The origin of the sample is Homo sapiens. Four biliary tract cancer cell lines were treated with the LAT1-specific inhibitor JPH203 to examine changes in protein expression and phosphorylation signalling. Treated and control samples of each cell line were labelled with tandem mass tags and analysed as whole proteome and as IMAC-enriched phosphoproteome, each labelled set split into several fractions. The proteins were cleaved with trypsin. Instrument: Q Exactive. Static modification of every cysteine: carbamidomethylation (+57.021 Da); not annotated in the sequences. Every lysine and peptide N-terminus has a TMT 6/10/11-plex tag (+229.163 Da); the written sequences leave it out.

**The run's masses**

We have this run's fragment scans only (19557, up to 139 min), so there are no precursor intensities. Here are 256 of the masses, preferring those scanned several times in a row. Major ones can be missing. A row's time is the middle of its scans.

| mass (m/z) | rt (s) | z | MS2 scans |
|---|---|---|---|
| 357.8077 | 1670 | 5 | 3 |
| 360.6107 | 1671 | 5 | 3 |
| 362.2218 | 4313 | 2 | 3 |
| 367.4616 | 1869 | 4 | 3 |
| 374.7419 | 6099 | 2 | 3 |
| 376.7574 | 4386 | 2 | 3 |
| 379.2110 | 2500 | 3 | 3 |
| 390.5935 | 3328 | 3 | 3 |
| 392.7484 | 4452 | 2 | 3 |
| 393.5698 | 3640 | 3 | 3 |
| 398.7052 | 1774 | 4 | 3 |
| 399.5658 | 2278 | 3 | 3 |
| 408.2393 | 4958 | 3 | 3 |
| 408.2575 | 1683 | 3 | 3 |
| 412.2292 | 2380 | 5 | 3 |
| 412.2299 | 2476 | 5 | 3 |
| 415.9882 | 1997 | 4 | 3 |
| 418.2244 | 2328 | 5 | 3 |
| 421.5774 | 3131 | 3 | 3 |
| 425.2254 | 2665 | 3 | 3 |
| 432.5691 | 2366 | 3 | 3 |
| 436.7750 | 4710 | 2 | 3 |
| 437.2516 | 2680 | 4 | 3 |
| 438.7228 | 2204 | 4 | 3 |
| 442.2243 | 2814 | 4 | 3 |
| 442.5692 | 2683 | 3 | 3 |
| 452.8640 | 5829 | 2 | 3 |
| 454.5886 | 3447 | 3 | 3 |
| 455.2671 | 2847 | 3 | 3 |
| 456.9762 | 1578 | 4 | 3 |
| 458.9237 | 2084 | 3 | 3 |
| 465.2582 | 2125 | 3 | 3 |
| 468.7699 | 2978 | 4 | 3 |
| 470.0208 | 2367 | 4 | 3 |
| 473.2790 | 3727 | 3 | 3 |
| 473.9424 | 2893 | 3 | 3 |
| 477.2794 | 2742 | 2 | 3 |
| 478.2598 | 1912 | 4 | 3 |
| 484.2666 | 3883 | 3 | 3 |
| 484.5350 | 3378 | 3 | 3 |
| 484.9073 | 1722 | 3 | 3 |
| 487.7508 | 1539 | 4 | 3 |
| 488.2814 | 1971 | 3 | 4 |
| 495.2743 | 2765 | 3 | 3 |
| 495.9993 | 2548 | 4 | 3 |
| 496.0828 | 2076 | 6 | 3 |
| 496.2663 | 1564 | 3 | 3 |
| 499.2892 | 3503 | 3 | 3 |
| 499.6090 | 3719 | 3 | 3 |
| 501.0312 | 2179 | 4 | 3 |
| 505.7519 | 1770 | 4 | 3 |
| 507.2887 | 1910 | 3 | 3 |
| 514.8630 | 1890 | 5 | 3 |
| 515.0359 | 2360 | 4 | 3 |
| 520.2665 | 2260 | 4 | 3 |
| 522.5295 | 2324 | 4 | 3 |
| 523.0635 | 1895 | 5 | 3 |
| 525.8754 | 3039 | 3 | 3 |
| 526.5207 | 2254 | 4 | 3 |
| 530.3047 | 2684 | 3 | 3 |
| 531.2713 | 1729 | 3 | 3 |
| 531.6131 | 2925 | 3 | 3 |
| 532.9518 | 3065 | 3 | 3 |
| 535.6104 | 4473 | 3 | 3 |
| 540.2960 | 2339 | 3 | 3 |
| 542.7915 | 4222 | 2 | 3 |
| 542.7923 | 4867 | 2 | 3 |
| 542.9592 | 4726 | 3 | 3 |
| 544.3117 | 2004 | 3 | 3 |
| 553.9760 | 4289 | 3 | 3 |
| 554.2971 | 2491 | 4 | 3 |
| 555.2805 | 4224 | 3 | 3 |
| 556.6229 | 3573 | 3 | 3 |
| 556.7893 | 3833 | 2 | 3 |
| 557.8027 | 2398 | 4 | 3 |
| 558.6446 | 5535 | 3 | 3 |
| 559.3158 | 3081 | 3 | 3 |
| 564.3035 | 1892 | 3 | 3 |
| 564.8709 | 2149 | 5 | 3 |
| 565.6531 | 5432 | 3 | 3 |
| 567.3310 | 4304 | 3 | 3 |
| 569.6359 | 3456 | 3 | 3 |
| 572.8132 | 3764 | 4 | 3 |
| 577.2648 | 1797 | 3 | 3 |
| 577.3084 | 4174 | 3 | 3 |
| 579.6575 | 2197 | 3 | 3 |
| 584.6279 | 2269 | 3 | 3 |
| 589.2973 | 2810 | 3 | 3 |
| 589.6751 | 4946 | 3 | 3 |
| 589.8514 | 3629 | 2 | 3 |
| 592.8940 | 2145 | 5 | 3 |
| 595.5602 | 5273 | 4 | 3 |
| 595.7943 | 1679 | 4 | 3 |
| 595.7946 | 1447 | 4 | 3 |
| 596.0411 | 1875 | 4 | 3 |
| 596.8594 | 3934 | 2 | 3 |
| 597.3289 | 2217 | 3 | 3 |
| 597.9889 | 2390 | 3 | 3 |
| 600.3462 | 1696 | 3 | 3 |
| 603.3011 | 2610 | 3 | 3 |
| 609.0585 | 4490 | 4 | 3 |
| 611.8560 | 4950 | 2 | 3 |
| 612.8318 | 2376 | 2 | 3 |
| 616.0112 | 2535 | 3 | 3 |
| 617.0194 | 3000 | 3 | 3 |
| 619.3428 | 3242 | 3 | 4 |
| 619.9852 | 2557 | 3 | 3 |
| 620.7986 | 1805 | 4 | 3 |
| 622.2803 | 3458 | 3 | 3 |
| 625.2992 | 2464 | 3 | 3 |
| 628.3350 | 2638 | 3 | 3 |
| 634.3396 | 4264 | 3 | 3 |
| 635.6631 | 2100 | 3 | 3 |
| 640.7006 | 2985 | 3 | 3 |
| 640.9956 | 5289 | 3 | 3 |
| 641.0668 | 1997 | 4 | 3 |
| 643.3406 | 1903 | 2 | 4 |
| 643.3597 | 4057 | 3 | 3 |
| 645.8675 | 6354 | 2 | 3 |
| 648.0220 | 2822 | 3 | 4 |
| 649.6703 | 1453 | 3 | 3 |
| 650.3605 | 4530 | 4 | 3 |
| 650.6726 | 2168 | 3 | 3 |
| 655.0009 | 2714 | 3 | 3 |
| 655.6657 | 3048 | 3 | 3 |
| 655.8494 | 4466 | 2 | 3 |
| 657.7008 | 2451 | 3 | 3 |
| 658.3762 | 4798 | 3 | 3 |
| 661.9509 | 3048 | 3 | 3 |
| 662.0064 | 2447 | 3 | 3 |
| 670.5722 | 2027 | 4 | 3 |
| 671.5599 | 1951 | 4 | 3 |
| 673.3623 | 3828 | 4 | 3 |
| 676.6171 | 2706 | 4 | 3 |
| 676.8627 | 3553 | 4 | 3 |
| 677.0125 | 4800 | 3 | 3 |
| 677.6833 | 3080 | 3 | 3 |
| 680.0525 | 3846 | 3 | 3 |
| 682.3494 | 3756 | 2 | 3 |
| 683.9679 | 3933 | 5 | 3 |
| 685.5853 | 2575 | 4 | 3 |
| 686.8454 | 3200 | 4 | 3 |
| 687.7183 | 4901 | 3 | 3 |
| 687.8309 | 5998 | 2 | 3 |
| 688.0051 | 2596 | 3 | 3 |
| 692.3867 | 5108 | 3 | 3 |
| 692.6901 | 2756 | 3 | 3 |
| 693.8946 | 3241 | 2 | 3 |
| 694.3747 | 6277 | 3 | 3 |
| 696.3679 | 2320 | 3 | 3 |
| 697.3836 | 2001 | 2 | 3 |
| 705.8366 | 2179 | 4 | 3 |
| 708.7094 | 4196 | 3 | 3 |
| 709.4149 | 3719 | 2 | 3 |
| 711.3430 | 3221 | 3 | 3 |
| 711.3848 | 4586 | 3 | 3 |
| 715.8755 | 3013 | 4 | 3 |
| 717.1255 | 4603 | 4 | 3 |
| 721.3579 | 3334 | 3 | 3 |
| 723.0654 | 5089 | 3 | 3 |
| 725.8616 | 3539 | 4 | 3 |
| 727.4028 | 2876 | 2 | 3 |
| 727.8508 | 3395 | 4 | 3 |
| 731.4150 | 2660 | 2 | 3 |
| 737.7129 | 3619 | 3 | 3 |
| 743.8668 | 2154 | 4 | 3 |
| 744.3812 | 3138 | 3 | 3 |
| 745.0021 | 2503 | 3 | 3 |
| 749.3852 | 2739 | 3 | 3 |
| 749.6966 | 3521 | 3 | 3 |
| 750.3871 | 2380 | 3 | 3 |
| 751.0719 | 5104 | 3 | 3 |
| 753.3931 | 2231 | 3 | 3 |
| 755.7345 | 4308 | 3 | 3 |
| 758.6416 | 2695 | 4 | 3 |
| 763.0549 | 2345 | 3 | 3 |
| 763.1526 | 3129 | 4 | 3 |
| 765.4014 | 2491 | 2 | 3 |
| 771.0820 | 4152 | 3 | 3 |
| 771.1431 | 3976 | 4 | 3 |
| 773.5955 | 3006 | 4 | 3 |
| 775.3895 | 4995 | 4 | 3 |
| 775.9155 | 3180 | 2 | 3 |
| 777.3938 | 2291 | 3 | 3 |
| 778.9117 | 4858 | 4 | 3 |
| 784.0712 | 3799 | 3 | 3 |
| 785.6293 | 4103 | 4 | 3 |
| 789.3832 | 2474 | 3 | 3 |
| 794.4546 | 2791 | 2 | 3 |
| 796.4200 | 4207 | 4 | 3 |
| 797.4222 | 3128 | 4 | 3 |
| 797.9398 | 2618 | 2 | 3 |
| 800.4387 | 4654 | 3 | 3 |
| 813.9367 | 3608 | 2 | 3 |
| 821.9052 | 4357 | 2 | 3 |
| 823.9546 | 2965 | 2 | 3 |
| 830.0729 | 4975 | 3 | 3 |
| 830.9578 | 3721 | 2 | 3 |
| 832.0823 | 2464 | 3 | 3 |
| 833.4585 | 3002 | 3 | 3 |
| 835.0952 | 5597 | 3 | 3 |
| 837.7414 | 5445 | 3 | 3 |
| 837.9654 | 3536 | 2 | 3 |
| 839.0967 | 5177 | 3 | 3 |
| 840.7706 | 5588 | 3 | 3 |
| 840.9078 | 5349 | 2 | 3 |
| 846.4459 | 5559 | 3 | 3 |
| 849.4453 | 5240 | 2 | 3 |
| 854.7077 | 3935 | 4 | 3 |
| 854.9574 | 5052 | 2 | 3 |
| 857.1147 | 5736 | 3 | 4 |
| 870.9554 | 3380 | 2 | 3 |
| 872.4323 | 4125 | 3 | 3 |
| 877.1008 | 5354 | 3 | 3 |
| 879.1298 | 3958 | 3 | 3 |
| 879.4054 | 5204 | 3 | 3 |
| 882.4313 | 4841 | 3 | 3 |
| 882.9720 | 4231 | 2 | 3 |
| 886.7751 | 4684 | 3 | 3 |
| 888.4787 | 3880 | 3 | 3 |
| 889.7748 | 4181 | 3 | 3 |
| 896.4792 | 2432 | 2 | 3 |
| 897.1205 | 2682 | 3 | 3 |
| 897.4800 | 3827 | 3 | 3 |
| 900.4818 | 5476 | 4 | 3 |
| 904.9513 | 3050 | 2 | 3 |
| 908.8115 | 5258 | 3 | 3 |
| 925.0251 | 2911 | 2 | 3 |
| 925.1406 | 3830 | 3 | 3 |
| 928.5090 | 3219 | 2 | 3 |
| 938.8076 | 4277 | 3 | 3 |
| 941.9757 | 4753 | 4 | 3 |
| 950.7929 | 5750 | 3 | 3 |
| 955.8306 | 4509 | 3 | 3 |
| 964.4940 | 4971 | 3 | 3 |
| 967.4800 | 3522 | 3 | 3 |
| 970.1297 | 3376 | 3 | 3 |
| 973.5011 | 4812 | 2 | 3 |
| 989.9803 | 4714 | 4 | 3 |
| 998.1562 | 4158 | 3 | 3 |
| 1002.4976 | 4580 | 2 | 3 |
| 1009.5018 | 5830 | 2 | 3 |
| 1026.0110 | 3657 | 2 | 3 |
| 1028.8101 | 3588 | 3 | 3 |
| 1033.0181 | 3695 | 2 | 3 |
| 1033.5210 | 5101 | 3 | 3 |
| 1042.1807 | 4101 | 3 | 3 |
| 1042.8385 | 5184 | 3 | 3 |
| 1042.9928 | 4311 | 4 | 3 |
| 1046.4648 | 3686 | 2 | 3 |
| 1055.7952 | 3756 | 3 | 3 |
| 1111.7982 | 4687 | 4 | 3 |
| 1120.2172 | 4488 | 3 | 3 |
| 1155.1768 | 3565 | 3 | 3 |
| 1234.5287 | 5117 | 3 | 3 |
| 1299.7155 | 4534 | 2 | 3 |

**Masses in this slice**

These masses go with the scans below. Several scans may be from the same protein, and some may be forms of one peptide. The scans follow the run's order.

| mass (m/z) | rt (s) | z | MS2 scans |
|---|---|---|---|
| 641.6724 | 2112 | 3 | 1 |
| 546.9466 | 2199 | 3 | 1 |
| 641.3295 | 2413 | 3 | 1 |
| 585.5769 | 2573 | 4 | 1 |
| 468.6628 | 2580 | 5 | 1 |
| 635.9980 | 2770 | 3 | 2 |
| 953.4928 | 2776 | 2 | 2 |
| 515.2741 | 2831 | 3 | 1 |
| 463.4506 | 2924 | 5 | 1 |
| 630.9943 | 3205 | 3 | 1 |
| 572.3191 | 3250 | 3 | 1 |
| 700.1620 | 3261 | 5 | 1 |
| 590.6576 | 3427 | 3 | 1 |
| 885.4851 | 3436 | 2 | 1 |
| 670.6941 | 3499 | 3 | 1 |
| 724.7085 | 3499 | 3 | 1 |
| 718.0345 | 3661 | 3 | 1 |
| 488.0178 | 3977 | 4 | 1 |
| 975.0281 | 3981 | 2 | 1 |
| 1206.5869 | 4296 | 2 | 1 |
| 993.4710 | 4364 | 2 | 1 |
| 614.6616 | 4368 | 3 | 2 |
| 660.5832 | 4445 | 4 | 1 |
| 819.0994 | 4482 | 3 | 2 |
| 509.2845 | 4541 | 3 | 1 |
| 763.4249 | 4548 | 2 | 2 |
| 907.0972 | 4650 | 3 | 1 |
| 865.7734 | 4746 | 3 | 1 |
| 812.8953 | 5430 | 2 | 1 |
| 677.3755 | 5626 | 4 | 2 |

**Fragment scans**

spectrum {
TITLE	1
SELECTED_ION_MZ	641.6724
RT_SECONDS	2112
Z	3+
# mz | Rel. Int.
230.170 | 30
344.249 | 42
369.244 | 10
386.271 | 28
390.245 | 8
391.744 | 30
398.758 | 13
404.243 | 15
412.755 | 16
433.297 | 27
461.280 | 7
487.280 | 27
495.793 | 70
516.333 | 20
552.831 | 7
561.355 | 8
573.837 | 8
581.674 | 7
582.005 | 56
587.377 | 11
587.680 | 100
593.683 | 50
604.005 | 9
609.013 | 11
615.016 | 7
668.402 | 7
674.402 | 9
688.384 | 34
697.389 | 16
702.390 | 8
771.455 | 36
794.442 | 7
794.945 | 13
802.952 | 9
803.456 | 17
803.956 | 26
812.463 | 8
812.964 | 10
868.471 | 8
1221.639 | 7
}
ID: RPAGGRPS(ph)PSAM(ox)GK
Confidence: 0.85
Peak labels:
b8-H3PO4(2+): 495.793
y6-CH4SO: 771.455
tag ion: 230.170
b1: 386.271
y2: 433.297
y3-CH4SO: 516.333
b6(2+): 412.755
b6-NH3(2+): 404.243
precursor-H3PO4(3+): 609.013
y5-CH4SO: 674.402
b7(2+): 461.280
b5: 668.402

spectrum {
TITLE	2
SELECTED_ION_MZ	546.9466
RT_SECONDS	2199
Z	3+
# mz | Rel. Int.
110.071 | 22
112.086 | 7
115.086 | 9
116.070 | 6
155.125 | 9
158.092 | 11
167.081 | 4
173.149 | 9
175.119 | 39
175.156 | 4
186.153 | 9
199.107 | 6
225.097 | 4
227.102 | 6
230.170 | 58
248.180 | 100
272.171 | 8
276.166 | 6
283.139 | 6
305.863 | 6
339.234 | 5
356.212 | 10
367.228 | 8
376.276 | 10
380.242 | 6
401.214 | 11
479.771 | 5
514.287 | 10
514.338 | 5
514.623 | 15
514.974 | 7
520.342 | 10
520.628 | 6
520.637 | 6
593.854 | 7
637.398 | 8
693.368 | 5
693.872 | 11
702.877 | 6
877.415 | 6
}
ID: no confident match

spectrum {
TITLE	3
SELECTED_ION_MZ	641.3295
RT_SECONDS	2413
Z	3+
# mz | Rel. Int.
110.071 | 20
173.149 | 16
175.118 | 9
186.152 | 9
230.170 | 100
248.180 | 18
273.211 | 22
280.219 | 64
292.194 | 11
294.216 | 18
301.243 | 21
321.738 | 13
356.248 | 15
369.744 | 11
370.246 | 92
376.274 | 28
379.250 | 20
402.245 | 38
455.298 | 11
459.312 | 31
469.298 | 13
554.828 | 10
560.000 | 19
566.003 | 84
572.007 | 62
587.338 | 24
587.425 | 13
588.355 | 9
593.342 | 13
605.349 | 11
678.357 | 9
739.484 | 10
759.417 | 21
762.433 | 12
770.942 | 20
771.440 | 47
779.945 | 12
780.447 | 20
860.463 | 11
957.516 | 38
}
ID: KM(ox)S(ph)PTGNEM(ox)K
Confidence: 0.90
Peak labels:
tag ion: 230.170
b3-H3PO4(2+): 402.245
y7-CH4SO: 957.516
y2-CH4SO: 459.312
y1: 376.274
y5-CH4SO: 759.417
b1(2+): 294.216
b1: 587.425
y6-CH4SO: 860.463
y3-CH4SO: 588.355

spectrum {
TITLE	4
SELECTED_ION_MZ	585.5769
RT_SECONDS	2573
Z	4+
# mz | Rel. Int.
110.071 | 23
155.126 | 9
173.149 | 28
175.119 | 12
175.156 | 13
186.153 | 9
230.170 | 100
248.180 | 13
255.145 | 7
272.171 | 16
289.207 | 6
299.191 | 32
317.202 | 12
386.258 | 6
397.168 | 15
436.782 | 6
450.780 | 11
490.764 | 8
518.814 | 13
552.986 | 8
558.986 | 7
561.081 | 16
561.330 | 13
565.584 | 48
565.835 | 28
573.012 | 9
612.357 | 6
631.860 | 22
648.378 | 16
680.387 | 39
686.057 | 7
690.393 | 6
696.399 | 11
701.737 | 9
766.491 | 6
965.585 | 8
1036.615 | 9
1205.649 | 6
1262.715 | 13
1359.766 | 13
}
ID: S(ph)PEKPPEAGAAHKPR
Confidence: 0.99
Peak labels:
tag ion: 230.170
y11(2+): 680.387
imm(H): 110.071
y10(2+): 631.860
precursor-H3PO4(4+): 561.081
y2: 272.171
y14(3+): 648.378
b1: 397.168
y8(2+): 518.814
precursor-H3PO4(4+) 13C: 561.330
y10: 1262.715
y11: 1359.766
y1: 175.119
y8: 1036.615
y12(3+): 573.012
b4(2+): 490.764
y7: 965.585
y2-NH3: 255.145
y4: 766.491

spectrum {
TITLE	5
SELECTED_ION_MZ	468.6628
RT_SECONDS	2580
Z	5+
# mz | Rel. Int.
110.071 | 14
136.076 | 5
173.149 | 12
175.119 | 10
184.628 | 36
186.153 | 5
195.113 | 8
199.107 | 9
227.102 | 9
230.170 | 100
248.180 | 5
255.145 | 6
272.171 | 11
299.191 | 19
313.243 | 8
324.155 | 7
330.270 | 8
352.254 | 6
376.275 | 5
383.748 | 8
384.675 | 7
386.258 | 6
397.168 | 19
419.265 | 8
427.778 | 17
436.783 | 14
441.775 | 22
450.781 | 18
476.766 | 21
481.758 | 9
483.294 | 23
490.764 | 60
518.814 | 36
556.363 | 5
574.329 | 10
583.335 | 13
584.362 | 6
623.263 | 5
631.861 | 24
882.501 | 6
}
Same neutral mass as scan 4, in a different charge state and at about the same time. Shared peaks include scan 4's b1, b4(2+), y1, y2, y8(2+) and y10(2+).
ID: S(ph)PEKPPEAGAAHKPR
Confidence: 0.99
Peak labels:
tag ion: 230.170
b4(2+): 490.764
y8(2+): 518.814
y10(2+): 631.861
y7(2+): 483.294
b4-H3PO4(2+): 441.775
b1: 397.168
imm(H): 110.071
y9(2+): 583.335
y2: 272.171
y1: 175.119
y9-H2O(2+): 574.329
int. PE-CO: 199.107
int. PE: 227.102
b4-H2O(2+): 481.758
int. PP: 195.113
y5(2+): 419.265
y4(2+): 383.748
int. PPE: 324.155
int. PEK: 584.362
y2-NH3: 255.145
b3: 623.263

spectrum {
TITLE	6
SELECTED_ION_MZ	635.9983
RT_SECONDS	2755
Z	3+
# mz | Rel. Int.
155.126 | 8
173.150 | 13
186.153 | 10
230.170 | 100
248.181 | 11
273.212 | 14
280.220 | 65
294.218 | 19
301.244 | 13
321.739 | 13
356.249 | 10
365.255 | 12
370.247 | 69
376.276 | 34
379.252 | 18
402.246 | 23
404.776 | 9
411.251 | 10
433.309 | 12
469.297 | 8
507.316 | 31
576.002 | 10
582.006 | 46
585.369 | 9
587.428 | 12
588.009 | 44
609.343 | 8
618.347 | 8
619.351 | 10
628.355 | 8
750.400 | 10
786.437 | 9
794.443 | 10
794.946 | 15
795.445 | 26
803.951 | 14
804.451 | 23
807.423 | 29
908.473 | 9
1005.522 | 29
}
Against scan 3, the neutral mass is about 15.99 Da lighter. The peaks in common include scan 3's b1, b1(2+) and y1.
ID: KM(ox)S(ph)PTGNEMK
Confidence: 0.99
Peak labels:
tag ion: 230.170
y1: 376.276
y2: 507.316
y7: 1005.522
y5: 807.423
b3-H3PO4(2+): 402.246
b1(2+): 294.218
b1: 587.428
y4: 750.400
y6: 908.473
y3-H2O: 618.347

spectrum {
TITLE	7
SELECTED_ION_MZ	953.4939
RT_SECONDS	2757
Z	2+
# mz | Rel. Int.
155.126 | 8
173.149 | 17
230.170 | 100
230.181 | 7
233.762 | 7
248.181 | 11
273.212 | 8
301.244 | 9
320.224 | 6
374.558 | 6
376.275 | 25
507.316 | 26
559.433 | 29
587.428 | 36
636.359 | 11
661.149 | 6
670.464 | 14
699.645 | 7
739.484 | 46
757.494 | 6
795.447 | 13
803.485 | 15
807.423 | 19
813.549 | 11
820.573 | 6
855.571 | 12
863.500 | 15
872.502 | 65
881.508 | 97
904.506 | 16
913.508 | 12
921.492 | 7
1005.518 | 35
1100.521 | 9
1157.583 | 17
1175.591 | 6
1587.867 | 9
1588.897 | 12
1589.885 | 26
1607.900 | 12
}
The same neutral mass as scan 6, in a different charge state and at about the same time. Recurring here: scan 6's b1, y1, y2, y5 and y7.
ID: KM(ox)S(ph)PTGNEMK
Confidence: 0.99
Peak labels:
tag ion: 230.170
b1: 587.428
y7: 1005.518
a1: 559.433
y2: 507.316
y1: 376.275
y5: 807.423
precursor-H3PO4(2+): 904.506
b3-H3PO4: 803.485
b2-CH4SO: 670.464
y3: 636.359
precursor-CH4SO(2+): 921.492

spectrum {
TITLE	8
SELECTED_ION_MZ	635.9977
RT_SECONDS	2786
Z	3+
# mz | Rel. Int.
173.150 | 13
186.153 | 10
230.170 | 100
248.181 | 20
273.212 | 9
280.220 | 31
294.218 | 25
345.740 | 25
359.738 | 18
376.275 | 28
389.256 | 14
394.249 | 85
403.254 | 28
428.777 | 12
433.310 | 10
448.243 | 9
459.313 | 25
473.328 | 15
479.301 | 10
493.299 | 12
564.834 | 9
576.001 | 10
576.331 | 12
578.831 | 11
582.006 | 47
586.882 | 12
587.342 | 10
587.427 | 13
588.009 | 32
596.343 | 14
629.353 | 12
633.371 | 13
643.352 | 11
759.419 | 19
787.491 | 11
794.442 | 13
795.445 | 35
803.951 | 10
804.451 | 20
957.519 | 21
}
Same precursor as scan 6. A modification may sit on another residue here, which would move the fragments between the two sites. The peaks in common include that scan's b1, b1(2+) and y1.
ID: KMS(ph)PTGNEM(ox)K
Confidence: 0.85
Could also be: KMSPT(ph)GNEM(ox)K (prob. 0.10)
Peak labels (best match):
tag ion: 230.170
b3-H3PO4(2+): 394.249
y1: 376.275
b1(2+): 294.218
y2-CH4SO: 459.313
y7-CH4SO: 957.519
y5-CH4SO: 759.419
b2(2+): 359.738
b1: 587.427
b5-H3PO4(2+): 493.299
b7-H3PO4(2+): 578.831
b3-H3PO4: 787.491
b8-H3PO4(2+): 643.352

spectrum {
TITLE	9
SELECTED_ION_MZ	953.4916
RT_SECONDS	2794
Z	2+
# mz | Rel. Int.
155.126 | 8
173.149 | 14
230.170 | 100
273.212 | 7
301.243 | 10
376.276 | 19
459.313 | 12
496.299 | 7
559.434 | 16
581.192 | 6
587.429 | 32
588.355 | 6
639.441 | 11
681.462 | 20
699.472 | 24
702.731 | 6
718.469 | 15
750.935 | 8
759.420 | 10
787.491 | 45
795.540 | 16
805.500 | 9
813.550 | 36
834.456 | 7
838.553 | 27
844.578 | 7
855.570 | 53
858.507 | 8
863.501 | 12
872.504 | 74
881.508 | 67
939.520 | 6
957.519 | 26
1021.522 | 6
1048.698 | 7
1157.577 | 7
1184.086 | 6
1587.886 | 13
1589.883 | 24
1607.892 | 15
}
ID: KMS(ph)PTGNEM(ox)K
Confidence: 0.80
Could also be: KMSPT(ph)GNEM(ox)K (prob. 0.10)
Peak labels (best match):
tag ion: 230.170
b3-H3PO4: 787.491
b1: 587.429
y7-CH4SO: 957.519
y1: 376.276
a1: 559.434
b2: 718.469
y2-CH4SO: 459.313
y5-CH4SO: 759.420
y7: 1021.522
y3-CH4SO: 588.355

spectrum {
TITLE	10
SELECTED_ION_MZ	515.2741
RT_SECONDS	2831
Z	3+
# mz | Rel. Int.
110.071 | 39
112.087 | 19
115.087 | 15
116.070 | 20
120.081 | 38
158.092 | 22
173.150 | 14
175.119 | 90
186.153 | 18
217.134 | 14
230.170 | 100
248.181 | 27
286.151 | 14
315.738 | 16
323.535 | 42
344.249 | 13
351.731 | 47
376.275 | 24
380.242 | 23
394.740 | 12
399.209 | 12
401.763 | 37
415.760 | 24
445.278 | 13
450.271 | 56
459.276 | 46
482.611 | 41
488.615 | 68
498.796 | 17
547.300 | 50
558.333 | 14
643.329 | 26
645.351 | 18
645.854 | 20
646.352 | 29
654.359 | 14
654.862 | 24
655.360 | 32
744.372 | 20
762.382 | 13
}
ID: KDGAS(ph)PFQR
Confidence: 0.99
Peak labels:
tag ion: 230.170
y1: 175.119
b5-H3PO4(2+): 450.271
y4: 547.300
b2(2+): 351.731
precursor-H3PO4(3+): 482.611
imm(F): 120.081
b4(2+): 415.760
b3(2+): 380.242
y1-NH3: 158.092
y7-H3PO4: 744.372
imm(R-NH3): 112.087
b6-H3PO4(2+): 498.796
y2-NH3: 286.151

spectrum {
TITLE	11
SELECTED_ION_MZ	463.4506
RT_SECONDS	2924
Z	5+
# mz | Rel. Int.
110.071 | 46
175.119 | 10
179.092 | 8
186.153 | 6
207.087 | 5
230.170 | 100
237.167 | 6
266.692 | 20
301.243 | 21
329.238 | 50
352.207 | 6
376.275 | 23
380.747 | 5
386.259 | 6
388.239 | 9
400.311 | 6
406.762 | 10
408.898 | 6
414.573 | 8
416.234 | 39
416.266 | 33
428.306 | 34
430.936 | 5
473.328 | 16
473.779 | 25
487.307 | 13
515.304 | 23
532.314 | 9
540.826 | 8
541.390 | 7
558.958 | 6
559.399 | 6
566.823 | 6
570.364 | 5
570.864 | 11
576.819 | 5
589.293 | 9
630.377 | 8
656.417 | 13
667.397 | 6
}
ID: VVLN(deam)RHNS(ph)HDALDRK
Confidence: 0.90
Peak labels:
tag ion: 230.170
b1: 329.238
imm(H): 110.071
b2: 428.306
y5(2+): 416.266
y6(2+): 473.779
y1: 376.275
a1: 301.243
y2(2+): 266.692
b4: 656.417
b5(2+): 406.762
b7(2+): 532.314
y3-NH3: 630.377
b3: 541.390
a2: 400.311
b8-H3PO4(2+): 566.823
y4(2+): 380.747
y8-H3PO4(2+): 576.819

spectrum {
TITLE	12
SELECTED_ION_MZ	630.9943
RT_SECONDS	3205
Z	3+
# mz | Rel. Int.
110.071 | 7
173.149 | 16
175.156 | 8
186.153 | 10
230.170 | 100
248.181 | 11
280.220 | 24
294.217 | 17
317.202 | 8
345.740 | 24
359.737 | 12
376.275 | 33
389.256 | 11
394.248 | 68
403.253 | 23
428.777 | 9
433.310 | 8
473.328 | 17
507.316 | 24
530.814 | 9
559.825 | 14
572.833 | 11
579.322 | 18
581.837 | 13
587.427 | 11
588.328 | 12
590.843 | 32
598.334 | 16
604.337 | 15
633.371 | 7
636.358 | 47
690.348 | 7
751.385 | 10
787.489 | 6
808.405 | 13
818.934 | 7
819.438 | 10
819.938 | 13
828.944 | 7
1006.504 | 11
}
Compared with scan 8, this peptide measures about 15.01 Da lighter. The peaks in common include that scan's b1, b1(2+), b2(2+) and y1.
ID: KMSPT(ph)GN(deam)EMK
Confidence: 0.65
Peak labels:
tag ion: 230.170
b3-H2O(2+): 394.248
y3: 636.358
y1: 376.275
y2: 507.316
b3(2+): 403.253
b7-H3PO4(2+): 579.322
b1(2+): 294.217
precursor-H3PO4(3+): 598.334
y5: 808.405
b2(2+): 359.737
b1: 587.427
y4: 751.385
b3-H2O: 787.489

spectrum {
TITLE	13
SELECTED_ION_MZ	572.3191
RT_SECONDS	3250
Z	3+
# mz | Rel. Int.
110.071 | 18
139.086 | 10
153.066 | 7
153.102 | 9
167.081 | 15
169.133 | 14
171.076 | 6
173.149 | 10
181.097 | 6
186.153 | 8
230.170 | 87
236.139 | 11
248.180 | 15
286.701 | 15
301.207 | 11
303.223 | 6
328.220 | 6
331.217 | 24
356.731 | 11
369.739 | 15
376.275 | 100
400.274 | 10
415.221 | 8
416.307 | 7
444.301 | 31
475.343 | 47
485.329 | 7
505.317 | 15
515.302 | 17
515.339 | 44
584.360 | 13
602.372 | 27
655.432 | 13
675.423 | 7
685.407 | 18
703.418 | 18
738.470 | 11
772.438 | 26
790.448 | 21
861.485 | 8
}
ID: TIASTSATT(ph)PVK
Confidence: 0.98
Peak labels:
y1: 376.275
tag ion: 230.170
y2: 475.343
b3: 515.339
b2: 444.301
b4: 602.372
b6-H2O: 772.438
b1: 331.217
b6: 790.448
b5: 703.418
b5-H2O: 685.407
y3(2+): 286.701
y4-H3PO4: 655.432
b4-H2O: 584.360
b7: 861.485
a2: 416.307
a5: 675.423
y4-H3PO4(2+): 328.220
a1: 303.223

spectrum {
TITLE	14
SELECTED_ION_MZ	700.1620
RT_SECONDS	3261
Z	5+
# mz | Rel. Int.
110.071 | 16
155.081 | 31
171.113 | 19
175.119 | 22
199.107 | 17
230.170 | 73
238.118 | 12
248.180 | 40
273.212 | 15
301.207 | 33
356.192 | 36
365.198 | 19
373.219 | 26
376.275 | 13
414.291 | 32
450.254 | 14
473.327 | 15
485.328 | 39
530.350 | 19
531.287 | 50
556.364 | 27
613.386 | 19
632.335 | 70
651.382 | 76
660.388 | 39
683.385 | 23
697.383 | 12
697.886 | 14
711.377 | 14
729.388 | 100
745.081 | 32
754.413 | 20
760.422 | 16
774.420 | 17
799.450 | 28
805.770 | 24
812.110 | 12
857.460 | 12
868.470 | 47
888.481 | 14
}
ID: ALAAGADS(ph)PKTEEARPSPAPGPGTPTGTPTR
Confidence: 0.65
Could also be: ALAAGADSPKTEEARPSPAPGPGT(ph)PTGTPTR (prob. 0.15); ALAAGADSPKTEEARPS(ph)PAPGPGTPTGTPTR (prob. 0.05)
Peak labels (best match):
y7: 729.388
tag ion: 230.170
y6: 632.335
y5: 531.287
b8-H3PO4: 868.470
b3: 485.328
y3-NH3: 356.192
b1: 301.207
b2: 414.291
int. PG: 155.081
b7: 799.450
b4: 556.364
y3: 373.219
y1: 175.119
int. TP-CO: 171.113
b5: 613.386
y7(2+): 365.198
int. TP: 199.107
a1: 273.212
y7-H2O: 711.377

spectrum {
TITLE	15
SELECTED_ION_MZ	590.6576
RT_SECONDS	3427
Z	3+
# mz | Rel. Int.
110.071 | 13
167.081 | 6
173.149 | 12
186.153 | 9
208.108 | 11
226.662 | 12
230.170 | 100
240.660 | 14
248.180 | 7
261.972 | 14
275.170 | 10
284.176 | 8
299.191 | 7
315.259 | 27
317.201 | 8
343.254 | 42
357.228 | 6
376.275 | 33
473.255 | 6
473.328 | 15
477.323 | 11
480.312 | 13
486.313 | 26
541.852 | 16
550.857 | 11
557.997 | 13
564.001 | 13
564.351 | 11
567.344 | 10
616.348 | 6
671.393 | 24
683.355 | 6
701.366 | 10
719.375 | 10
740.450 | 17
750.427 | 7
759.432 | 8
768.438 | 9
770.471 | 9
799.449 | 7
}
ID: SS(ph)SLDALGPTRK
Confidence: 0.40
Could also be: SSS(ph)LDALGPTRK (prob. 0.40); S(ph)SSLDALGPTRK (prob. 0.05)
Peak labels (best match):
tag ion: 230.170
y1: 376.275
y7(2+): 486.313
precursor-H3PO4(3+): 557.997
b5-H3PO4: 701.366
y5-NH3: 770.471
b1: 317.201
b3-H3PO4: 473.255
y4-NH3(2+): 357.228

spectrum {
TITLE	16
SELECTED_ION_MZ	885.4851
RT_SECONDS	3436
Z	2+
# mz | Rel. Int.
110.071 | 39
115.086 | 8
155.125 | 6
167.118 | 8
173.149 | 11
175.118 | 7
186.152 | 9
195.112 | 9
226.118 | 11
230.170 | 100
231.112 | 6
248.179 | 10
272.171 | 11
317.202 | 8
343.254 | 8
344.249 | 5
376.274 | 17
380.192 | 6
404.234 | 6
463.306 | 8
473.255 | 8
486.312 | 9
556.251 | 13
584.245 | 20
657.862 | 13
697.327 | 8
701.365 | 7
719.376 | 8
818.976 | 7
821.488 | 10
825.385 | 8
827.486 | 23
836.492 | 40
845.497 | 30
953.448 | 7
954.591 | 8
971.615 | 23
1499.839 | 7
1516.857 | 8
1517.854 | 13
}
ID: SSS(ph)LDALGPTRK
Confidence: 0.85
Peak labels:
tag ion: 230.170
precursor-H3PO4(2+): 836.492
y7: 971.615
y1: 376.274
y7(2+): 486.312
b1: 317.202
y7-NH3: 954.591
b3-H3PO4: 473.255
b5-H3PO4: 701.365
b2: 404.234

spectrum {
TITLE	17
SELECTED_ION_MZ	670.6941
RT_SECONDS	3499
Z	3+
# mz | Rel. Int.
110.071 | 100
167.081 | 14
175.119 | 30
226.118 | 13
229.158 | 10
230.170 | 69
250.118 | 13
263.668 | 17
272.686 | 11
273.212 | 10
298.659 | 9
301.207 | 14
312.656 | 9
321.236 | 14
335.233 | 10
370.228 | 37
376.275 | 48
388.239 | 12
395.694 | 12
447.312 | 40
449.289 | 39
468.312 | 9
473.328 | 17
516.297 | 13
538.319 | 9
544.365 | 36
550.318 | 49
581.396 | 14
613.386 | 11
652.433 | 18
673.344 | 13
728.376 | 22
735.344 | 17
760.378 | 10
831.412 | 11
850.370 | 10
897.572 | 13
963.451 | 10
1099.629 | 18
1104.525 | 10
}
ID: RVIAIDSDAES(ph)PAK
Confidence: 0.99
Peak labels:
tag ion: 230.170
b8(2+): 550.318
y1: 376.275
y2: 447.312
b6(2+): 449.289
y3: 544.365
b4-NH3: 652.433
b8: 1099.629
b3-NH3: 581.396
b6: 897.572
y4-H3PO4: 613.386
y3(2+): 272.686
b4(2+): 335.233
b2-NH3: 468.312

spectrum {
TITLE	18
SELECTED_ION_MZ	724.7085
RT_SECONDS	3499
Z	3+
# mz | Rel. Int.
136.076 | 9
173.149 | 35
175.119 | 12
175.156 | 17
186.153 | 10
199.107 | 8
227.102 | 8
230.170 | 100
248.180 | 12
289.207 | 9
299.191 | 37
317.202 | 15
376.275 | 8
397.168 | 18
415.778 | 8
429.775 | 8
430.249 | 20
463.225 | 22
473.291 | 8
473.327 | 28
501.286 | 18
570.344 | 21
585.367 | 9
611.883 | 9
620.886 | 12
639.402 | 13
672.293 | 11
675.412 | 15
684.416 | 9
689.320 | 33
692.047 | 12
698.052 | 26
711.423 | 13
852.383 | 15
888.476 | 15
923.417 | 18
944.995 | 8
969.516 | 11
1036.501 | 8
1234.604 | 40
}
ID: S(ph)PSKPTLAYPESNSR
Confidence: 0.95
Peak labels:
tag ion: 230.170
y11: 1234.604
y6: 689.320
y4: 463.225
b1: 397.168
y8: 923.417
y14(2+): 888.476
y7: 852.383
int. PSKP: 639.402
y1: 175.119
precursor-H3PO4(3+): 692.047
y6-NH3: 672.293
imm(Y): 136.076
b8-H3PO4(2+): 611.883
y9: 1036.501

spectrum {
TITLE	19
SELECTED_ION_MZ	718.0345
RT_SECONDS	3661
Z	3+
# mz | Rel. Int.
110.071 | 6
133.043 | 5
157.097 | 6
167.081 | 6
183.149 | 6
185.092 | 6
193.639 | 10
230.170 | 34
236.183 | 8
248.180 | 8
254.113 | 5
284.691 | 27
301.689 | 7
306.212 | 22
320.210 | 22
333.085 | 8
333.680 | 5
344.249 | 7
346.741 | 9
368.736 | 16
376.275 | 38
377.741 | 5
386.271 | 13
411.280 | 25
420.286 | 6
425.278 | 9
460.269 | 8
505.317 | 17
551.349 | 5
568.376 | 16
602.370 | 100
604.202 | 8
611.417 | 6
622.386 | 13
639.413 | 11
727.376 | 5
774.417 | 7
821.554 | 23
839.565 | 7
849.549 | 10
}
ID: RLS(ph)APLPSSCGDPEK
Confidence: 0.99
Peak labels:
y3: 602.370
y1: 376.275
tag ion: 230.170
b3-H3PO4(2+): 284.691
b4-H3PO4(2+): 320.210
y2: 505.317
b5-H3PO4(2+): 368.736
b3-H3PO4: 568.376
b1: 386.271
b4-H3PO4: 639.413
b6-H3PO4: 849.549
b1(2+): 193.639
b6-H3PO4(2+): 425.278
int. CGD: 333.085
int. PSSCGD: 604.202
y5: 774.417
y3(2+): 301.689
int. PS: 185.092
int. PS-CO: 157.097
int. PS-H2O: 167.081
b3(2+): 333.680
imm(C(cam)): 133.043

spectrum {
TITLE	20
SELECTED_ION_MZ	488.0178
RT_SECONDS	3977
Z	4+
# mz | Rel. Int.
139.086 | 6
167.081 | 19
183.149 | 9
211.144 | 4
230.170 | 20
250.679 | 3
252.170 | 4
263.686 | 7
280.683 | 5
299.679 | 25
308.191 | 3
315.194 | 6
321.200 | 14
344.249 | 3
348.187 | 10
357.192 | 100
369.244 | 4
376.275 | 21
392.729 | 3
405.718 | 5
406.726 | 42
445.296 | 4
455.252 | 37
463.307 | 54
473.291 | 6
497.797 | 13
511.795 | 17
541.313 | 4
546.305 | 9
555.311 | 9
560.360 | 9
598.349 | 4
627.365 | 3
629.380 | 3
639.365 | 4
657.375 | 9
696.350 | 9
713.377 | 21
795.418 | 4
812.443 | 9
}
ID: RPDDVPLSLS(ph)PSK
Confidence: 0.95
Could also be: RPDDVPLS(ph)LSPSK (prob. 0.05)
Peak labels (best match):
b4(2+): 357.192
y2: 463.307
b5(2+): 406.726
b6(2+): 455.252
b3(2+): 299.679
y1: 376.275
b4: 713.377
tag ion: 230.170
b7(2+): 511.795
b4-H2O(2+): 348.187
b4-NH3: 696.350
b5: 812.443
y3: 560.360
b8-H2O(2+): 546.305
int. PL-CO: 183.149
b8(2+): 555.311
y4-H3PO4(2+): 315.194
y3(2+): 280.683
b5-NH3: 795.418
int. PL: 211.144
y2-H2O: 445.296
b3: 598.349
y10-H3PO4(2+): 627.365
y4-H3PO4: 629.380

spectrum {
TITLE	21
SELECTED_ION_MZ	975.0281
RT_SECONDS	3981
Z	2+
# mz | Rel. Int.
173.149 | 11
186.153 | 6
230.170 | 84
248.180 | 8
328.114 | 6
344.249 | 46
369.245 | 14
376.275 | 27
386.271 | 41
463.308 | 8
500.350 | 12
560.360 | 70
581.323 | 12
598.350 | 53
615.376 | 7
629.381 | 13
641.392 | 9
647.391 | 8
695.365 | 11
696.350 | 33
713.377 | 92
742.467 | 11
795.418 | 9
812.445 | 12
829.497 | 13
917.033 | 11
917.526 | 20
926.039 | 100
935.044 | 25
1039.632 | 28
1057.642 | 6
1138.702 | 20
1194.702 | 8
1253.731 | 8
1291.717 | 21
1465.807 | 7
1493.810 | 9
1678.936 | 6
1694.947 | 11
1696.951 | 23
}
The same neutral mass as scan 20, at another charge and at about the same time. Recurring here: scan 20's b3, b4, b5, y1, y2 and y3.
ID: RPDDVPLSLS(ph)PSK
Confidence: 0.60
Could also be: RPDDVPLS(ph)LSPSK (prob. 0.35)
Peak labels (best match):
precursor-H3PO4(2+): 926.039
b4: 713.377
tag ion: 230.170
y3: 560.360
b3: 598.350
b1: 386.271
b4-NH3: 696.350
y8-H3PO4: 1039.632
y1: 376.275
b10-H3PO4: 1291.717
y9-H3PO4: 1138.702
y4-H3PO4: 629.381
y6-H3PO4: 829.497
b5: 812.445
b3-NH3: 581.323
y5-H3PO4: 742.467
b5-NH3: 795.418
y10-H3PO4: 1253.731
y2: 463.308
y12-H3PO4: 1465.807
int. PDD: 328.114

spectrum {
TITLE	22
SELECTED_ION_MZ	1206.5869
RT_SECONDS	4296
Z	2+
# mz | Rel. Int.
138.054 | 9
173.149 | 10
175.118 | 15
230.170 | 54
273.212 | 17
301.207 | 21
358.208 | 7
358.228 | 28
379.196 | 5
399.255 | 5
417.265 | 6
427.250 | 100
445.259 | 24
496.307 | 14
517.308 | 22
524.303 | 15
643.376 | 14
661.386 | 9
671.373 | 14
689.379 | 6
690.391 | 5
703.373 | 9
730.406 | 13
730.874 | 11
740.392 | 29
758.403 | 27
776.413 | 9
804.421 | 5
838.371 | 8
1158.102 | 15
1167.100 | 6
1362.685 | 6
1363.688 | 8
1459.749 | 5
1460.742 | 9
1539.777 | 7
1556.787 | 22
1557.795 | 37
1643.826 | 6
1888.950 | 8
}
ID: AGS(ph)PFSPPPSSSSLTGEAAISR
Confidence: 0.85
Could also be: AGSPFS(ph)PPPSSSSLTGEAAISR (prob. 0.10)
Peak labels (best match):
b3-H3PO4: 427.250
tag ion: 230.170
y16 13C: 1557.795
b2: 358.228
b6-H3PO4: 758.403
y5: 517.308
y16: 1556.787
b1: 301.207
a1: 273.212
b4-H3PO4: 524.303
y1: 175.118
b5-H3PO4: 671.373
y7: 703.373
y14 13C: 1363.688
b6-H2O: 838.371
y16-NH3: 1539.777
y3-NH3: 358.208
y17: 1643.826
y14: 1362.685
y15: 1459.749
y8: 804.421
int. SPPP: 379.196

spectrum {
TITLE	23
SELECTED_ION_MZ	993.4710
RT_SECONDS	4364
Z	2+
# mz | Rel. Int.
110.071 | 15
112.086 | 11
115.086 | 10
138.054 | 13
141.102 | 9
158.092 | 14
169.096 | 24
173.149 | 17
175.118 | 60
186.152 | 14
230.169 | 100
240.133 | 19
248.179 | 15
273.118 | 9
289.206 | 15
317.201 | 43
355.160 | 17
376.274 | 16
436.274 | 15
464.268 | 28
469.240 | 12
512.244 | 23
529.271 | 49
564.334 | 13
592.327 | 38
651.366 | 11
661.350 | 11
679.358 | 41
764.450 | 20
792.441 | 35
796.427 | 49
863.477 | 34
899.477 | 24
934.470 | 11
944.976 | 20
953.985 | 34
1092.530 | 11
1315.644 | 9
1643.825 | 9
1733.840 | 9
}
ID: SFQSLACS(ph)PGLPAADR
Confidence: 0.99
Peak labels:
tag ion: 230.169
y1: 175.118
y8: 796.427
y5: 529.271
b1: 317.201
b4: 679.358
b3: 592.327
b5: 792.441
b6: 863.477
b2: 464.268
int. PA: 169.096
y5-NH3: 512.244
a5: 764.450
int. PAA: 240.133
int. PAAD: 355.160
a2: 436.274
a1: 289.206
y1-NH3: 158.092
a3: 564.334
b8-H3PO4: 1092.530
a4: 651.366
imm(R-NH3): 112.086
b4-H2O: 661.350
y2-NH3: 273.118
int. PA-CO: 141.102

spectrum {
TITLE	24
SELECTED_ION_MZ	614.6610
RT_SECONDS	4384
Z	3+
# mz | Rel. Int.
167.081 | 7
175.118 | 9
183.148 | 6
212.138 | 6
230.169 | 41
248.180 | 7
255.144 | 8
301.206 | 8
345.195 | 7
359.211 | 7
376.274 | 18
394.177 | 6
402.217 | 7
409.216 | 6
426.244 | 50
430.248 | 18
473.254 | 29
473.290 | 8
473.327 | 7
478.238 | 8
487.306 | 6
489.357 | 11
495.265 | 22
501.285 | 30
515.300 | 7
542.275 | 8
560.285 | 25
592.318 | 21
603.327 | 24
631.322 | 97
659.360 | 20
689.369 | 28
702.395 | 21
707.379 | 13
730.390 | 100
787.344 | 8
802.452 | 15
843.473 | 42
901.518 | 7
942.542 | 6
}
ID: AGDSAVLVLPPS(ph)PGPR
Confidence: 0.99
Peak labels:
b6: 730.390
b5: 631.322
y4: 426.244
b7: 843.473
tag ion: 230.169
b3: 473.254
y7-H3PO4: 689.369
b4: 560.285
a5: 603.327
y5-H3PO4: 495.265
y6-H3PO4: 592.318
a6: 702.395
y8-H3PO4: 802.452
y1: 175.118
b1: 301.206
y7: 787.344
b4-H2O: 542.275
y2-NH3: 255.144
y9-H3PO4: 901.518
y7(2+): 394.177
b8: 942.542
y4-NH3: 409.216

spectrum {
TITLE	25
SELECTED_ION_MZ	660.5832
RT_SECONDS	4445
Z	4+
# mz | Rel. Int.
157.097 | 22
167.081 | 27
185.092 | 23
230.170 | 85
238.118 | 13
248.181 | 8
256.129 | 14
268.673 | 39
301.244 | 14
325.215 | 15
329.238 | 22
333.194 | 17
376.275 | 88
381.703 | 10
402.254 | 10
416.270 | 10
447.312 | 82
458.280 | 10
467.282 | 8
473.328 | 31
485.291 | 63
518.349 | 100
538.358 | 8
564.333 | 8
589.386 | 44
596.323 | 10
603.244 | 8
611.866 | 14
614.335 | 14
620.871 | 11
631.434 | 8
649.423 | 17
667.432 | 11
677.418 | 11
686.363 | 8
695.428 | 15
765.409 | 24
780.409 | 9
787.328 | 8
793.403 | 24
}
ID: VSS(ph)PLPSPSAMTDAANSQAAAK
Confidence: 0.90
Peak labels:
y3: 518.349
y1: 376.275
tag ion: 230.170
y2: 447.312
b3-H3PO4: 485.291
y4: 589.386
int. PS-H2O: 167.081
b5: 793.403
a5: 765.409
int. PS: 185.092
b1: 329.238
int. PS-CO: 157.097
b5-H3PO4: 695.428
a1: 301.244
int. PSA: 256.129
int. PSA-H2O: 238.118
b2: 416.270
int. PSAMTD: 603.244

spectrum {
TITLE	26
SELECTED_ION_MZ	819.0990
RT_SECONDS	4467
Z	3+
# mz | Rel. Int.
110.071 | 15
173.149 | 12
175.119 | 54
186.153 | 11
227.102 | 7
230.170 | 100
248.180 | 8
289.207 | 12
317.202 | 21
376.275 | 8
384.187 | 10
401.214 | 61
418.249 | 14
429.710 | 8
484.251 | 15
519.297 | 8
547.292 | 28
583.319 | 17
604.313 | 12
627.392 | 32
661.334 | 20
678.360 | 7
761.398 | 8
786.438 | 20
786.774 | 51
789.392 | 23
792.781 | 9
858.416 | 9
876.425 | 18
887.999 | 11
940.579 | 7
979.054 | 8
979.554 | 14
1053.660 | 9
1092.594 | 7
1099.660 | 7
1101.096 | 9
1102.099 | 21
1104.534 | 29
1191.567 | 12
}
ID: STEGGQSLDSLIKVT(ph)PER
Confidence: 0.99
Peak labels:
tag ion: 230.170
y3: 401.214
y1: 175.119
precursor-H3PO4(3+) 13C: 786.774
y9-H3PO4(2+): 627.392
b9: 1104.534
b3: 547.292
b6: 789.392
b1: 317.202
b5: 661.334
precursor-H3PO4(3+): 786.438
b7: 876.425
y5-H3PO4: 583.319
y4-H3PO4: 484.251
b15-H3PO4(2+) 13C: 979.554
b2: 418.249
b10: 1191.567
b4: 604.313
a1: 289.207
b13(2+): 887.999
y3-NH3: 384.187
b7-H2O: 858.416
y7-H3PO4: 1053.660
a6: 761.398
a3: 519.297
b15-H3PO4(2+): 979.054
y6-H3PO4: 940.579
int. PE: 227.102

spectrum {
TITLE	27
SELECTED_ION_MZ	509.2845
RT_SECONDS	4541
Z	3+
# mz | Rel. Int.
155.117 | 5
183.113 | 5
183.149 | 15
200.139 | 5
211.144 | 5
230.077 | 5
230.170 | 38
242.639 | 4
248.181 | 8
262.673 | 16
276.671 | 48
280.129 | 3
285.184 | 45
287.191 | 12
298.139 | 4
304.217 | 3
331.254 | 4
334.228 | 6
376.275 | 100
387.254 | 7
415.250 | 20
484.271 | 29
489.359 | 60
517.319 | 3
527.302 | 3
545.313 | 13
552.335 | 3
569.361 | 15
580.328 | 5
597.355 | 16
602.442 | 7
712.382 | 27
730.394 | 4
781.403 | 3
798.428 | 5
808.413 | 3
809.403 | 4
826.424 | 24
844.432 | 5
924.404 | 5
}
ID: GQS(ph)LDNLIK
Confidence: 0.99
Peak labels:
y1: 376.275
y2: 489.359
tag ion: 230.170
b3-H3PO4: 484.271
b5-H3PO4: 712.382
b6-H3PO4: 826.424
b2: 415.250
b4-H3PO4: 597.355
b1: 287.191
y3: 602.442
a2: 387.254
int. DN: 230.077
b6: 924.404

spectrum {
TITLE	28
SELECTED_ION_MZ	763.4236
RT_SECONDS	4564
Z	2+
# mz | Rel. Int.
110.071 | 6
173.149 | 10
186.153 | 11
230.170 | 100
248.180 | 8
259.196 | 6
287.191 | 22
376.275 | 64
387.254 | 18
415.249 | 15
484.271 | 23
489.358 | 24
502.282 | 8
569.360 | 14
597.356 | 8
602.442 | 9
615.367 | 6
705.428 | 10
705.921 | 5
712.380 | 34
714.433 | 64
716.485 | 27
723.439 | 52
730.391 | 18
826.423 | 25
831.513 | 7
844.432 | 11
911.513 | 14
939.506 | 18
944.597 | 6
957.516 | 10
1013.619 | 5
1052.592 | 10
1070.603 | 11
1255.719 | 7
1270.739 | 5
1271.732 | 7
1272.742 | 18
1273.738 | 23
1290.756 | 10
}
The same neutral mass as scan 27, at another charge and at about the same time. The peaks in common include that scan's b1, b2, y1, y2 and y3.
ID: GQS(ph)LDNLIK
Confidence: 0.99
Peak labels:
tag ion: 230.170
y1: 376.275
precursor-H3PO4(2+): 714.433
b5-H3PO4: 712.380
y4: 716.485
b6-H3PO4: 826.423
y2: 489.358
b3-H3PO4: 484.271
b1: 287.191
b7-H3PO4: 939.506
a2: 387.254
b2: 415.249
b8-H3PO4: 1052.592
y3: 602.442
b4-H3PO4: 597.356
y5: 831.513
y6: 944.597
a1: 259.196
y7-H3PO4: 1013.619

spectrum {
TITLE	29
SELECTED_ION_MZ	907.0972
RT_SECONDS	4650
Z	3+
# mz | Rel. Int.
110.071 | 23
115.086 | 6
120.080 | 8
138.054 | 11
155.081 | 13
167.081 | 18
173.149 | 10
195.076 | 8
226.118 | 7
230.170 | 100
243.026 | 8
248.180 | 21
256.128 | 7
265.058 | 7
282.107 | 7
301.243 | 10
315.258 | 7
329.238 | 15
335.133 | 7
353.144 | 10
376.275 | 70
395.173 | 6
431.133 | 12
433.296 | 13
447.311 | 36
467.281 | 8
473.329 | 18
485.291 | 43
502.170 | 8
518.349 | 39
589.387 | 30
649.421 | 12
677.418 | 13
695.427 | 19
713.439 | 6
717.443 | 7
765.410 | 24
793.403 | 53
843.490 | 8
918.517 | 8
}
Compared with scan 25, this peptide measures about 79.97 Da heavier. The peaks in common include scan 25's b1, b5, y1, y2, y3 and y4.
ID: VSS(ph)PLPS(ph)PSAMTDAANSQAAAK
Confidence: 0.65
Could also be: VS(ph)SPLPS(ph)PSAMTDAANSQAAAK (prob. 0.10); VSS(ph)PLPSPS(ph)AMTDAANSQAAAK (prob. 0.10); VSS(ph)PLPSPSAMT(ph)DAANSQAAAK (prob. 0.05)
Peak labels (best match):
tag ion: 230.170
y1: 376.275
b5: 793.403
b3-H3PO4: 485.291
y3: 518.349
y2: 447.311
y4: 589.387
a5: 765.410
b5-H3PO4: 695.427
b1: 329.238
a1: 301.243
y7: 918.517
int. PSA: 256.128
y5: 717.443
int. S(ph)P: 265.058

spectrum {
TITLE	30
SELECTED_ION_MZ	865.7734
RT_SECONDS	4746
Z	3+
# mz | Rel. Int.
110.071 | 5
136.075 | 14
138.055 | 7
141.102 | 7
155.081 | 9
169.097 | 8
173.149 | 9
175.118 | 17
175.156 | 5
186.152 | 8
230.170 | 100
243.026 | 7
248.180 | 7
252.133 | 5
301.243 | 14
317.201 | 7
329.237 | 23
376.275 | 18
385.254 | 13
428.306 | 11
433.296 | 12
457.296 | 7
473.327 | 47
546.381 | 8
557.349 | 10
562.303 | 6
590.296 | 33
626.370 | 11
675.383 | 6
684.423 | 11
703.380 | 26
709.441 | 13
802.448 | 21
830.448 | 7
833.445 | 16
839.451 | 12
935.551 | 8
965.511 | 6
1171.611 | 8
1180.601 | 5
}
ID: VVES(ph)PDFSKDEDYLGK
Confidence: 0.90
Peak labels:
tag ion: 230.170
b1: 329.237
y1: 376.275
a1: 301.243
imm(Y): 136.075
y4: 709.441
y2: 433.296
b4-H3PO4: 626.370
b2: 428.306
b3: 557.349
y3: 546.381
y10(2+): 830.448

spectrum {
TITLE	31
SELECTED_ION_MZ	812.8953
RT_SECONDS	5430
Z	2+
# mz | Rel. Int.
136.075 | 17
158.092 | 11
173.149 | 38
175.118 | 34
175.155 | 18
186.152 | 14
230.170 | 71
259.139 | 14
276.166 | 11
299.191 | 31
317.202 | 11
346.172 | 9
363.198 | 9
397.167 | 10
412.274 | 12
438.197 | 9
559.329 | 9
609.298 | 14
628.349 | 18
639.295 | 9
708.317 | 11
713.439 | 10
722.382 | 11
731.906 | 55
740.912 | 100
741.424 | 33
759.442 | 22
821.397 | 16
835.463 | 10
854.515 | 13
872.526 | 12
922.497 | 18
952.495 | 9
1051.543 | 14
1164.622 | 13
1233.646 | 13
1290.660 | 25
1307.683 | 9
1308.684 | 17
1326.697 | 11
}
ID: S(ph)LESLIYM(ox)STR
Confidence: 0.95
Peak labels:
tag ion: 230.170
y1: 175.118
y8-CH4SO: 922.497
b4-H3PO4: 628.349
imm(Y): 136.075
b5-H2O: 821.397
y2-NH3: 259.139
y5-CH4SO: 609.298
y9-CH4SO: 1051.543
b8-H3PO4: 1164.622
b6-H3PO4: 854.515
b2-H3PO4: 412.274
y2: 276.166
y6-CH4SO: 722.382
y1-NH3: 158.092
b4-H2O: 708.317
b1: 397.167
y7-CH4SO: 835.463
b6: 952.495
y3: 363.198
b3: 639.295
y3-NH3: 346.172

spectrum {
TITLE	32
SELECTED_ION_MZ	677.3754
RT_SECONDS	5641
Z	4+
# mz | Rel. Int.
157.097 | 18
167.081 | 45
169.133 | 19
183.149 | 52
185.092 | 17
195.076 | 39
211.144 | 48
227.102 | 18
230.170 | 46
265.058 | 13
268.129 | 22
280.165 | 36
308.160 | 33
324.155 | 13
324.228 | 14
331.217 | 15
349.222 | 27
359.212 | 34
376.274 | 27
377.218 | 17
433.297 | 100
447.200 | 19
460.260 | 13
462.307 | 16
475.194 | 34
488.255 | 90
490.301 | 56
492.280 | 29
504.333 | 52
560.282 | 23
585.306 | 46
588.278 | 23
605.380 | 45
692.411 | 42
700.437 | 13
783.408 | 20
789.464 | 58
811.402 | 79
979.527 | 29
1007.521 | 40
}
ID: EEPPEPVPS(ph)PIIPILPSTAGK
Confidence: 0.99
Peak labels:
y2: 433.297
b2: 488.255
b5: 811.402
y6: 789.464
int. PI-CO: 183.149
y3: 504.333
int. PI: 211.144
tag ion: 230.170
b3: 585.306
y4: 605.380
int. PS-H2O: 167.081
y5: 692.411
b7: 1007.521
b1: 359.212
int. PS(ph)PI: 475.194
a7: 979.527
y1: 376.274
int. PS(ph)PII: 588.278
a5: 783.408
int. EP: 227.102
int. PS-CO: 157.097
int. PS: 185.092
a1: 331.217
int. PII: 324.228
int. PS(ph): 265.058
a2: 460.260
int. EPP: 324.155

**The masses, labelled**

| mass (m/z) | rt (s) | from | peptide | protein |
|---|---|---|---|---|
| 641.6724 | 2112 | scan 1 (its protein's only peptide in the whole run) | RPAGGRPS(ph)PSAM(ox)GK | LARP4B (rests on one peptide) |
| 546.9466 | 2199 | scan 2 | unassigned | - |
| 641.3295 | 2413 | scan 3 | KM(ox)S(ph)PTGNEM(ox)K | SCEL |
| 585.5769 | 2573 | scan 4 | S(ph)PEKPPEAGAAHKPR | LRWD1 |
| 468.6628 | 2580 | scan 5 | S(ph)PEKPPEAGAAHKPR | LRWD1 |
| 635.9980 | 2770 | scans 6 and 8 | KM(ox)S(ph)PTGNEMK | SCEL |
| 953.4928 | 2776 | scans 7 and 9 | KM(ox)S(ph)PTGNEMK | SCEL |
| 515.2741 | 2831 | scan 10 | KDGAS(ph)PFQR | KMT2C |
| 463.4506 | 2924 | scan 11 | VVLN(deam)RHNS(ph)HDALDRK | SCEL |
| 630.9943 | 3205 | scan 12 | KMSPT(ph)GN(deam)EMK (uncertain) | SCEL, if the peptide is right |
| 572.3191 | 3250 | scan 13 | TIASTSATT(ph)PVK | SCEL |
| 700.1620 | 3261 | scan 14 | ALAAGADS(ph)PKTEEARPSPAPGPGTPTGTPTR (site uncertain) | TBC1D10B |
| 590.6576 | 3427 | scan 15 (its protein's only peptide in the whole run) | SS(ph)SLDALGPTRK (site uncertain) | C1orf198 (rests on one peptide) |
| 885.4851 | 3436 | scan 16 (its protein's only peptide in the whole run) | SSS(ph)LDALGPTRK | C1orf198 (rests on one peptide) |
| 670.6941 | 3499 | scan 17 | RVIAIDSDAES(ph)PAK | RBL1 |
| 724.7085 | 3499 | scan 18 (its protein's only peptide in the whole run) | S(ph)PSKPTLAYPESNSR | CEP57 (rests on one peptide) |
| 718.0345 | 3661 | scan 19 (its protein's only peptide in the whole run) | RLS(ph)APLPSSCGDPEK | RNF31 (rests on one peptide) |
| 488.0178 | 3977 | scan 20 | RPDDVPLSLS(ph)PSK (site uncertain) | LRWD1 |
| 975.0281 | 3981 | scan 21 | RPDDVPLSLS(ph)PSK (site uncertain) | LRWD1 |
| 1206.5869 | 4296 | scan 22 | AGS(ph)PFSPPPSSSSLTGEAAISR (site uncertain) | PDLIM2 |
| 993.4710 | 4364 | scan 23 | SFQSLACS(ph)PGLPAADR | PDLIM2 |
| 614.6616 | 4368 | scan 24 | AGDSAVLVLPPS(ph)PGPR | PDLIM2 |
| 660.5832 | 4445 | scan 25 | VSS(ph)PLPSPSAMTDAANSQAAAK | GATAD2B |
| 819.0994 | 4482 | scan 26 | STEGGQSLDSLIKVT(ph)PER | SCEL |
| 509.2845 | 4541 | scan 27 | GQS(ph)LDNLIK | SCEL |
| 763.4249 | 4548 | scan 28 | GQS(ph)LDNLIK | SCEL |
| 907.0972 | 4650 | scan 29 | VSS(ph)PLPS(ph)PSAMTDAANSQAAAK (site uncertain) | GATAD2B |
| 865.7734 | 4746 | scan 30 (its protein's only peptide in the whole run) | VVES(ph)PDFSKDEDYLGK | SEC23IP (rests on one peptide) |
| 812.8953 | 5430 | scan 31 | S(ph)LESLIYM(ox)STR | SCEL |
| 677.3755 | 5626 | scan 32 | EEPPEPVPS(ph)PIIPILPSTAGK | KMT2C |

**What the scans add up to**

- Scans 3, 6, 7, 8, 9, 11, 13, 26, 27, 28 and 31: 6 peptides of Sciellin (SCEL, O95171). These scans cover residues 8-17, 61-75, 146-157, 289-299, 387-395 and 423-440 of its 688 residues. Scan 12 may belong here too.
- Scans 4, 5, 20 and 21: 2 peptides of Leucine-rich repeat and WD repeat-containing protein 1 (LRWD1, Q9UFC0). These scans cover residues 212-226 and 234-246 of its 647 residues.
- Scans 10 and 32: 2 peptides of Histone-lysine N-methyltransferase 2C (KMT2C, Q8NEZ4). These scans cover residues 42-50 and 4026-4046 of its 4911 residues.
- Scans 22, 23 and 24: 3 peptides of PDZ and LIM domain protein 2 (PDLIM2, Q96JY6). These scans cover residues 132-169 and 186-201 of its 352 residues.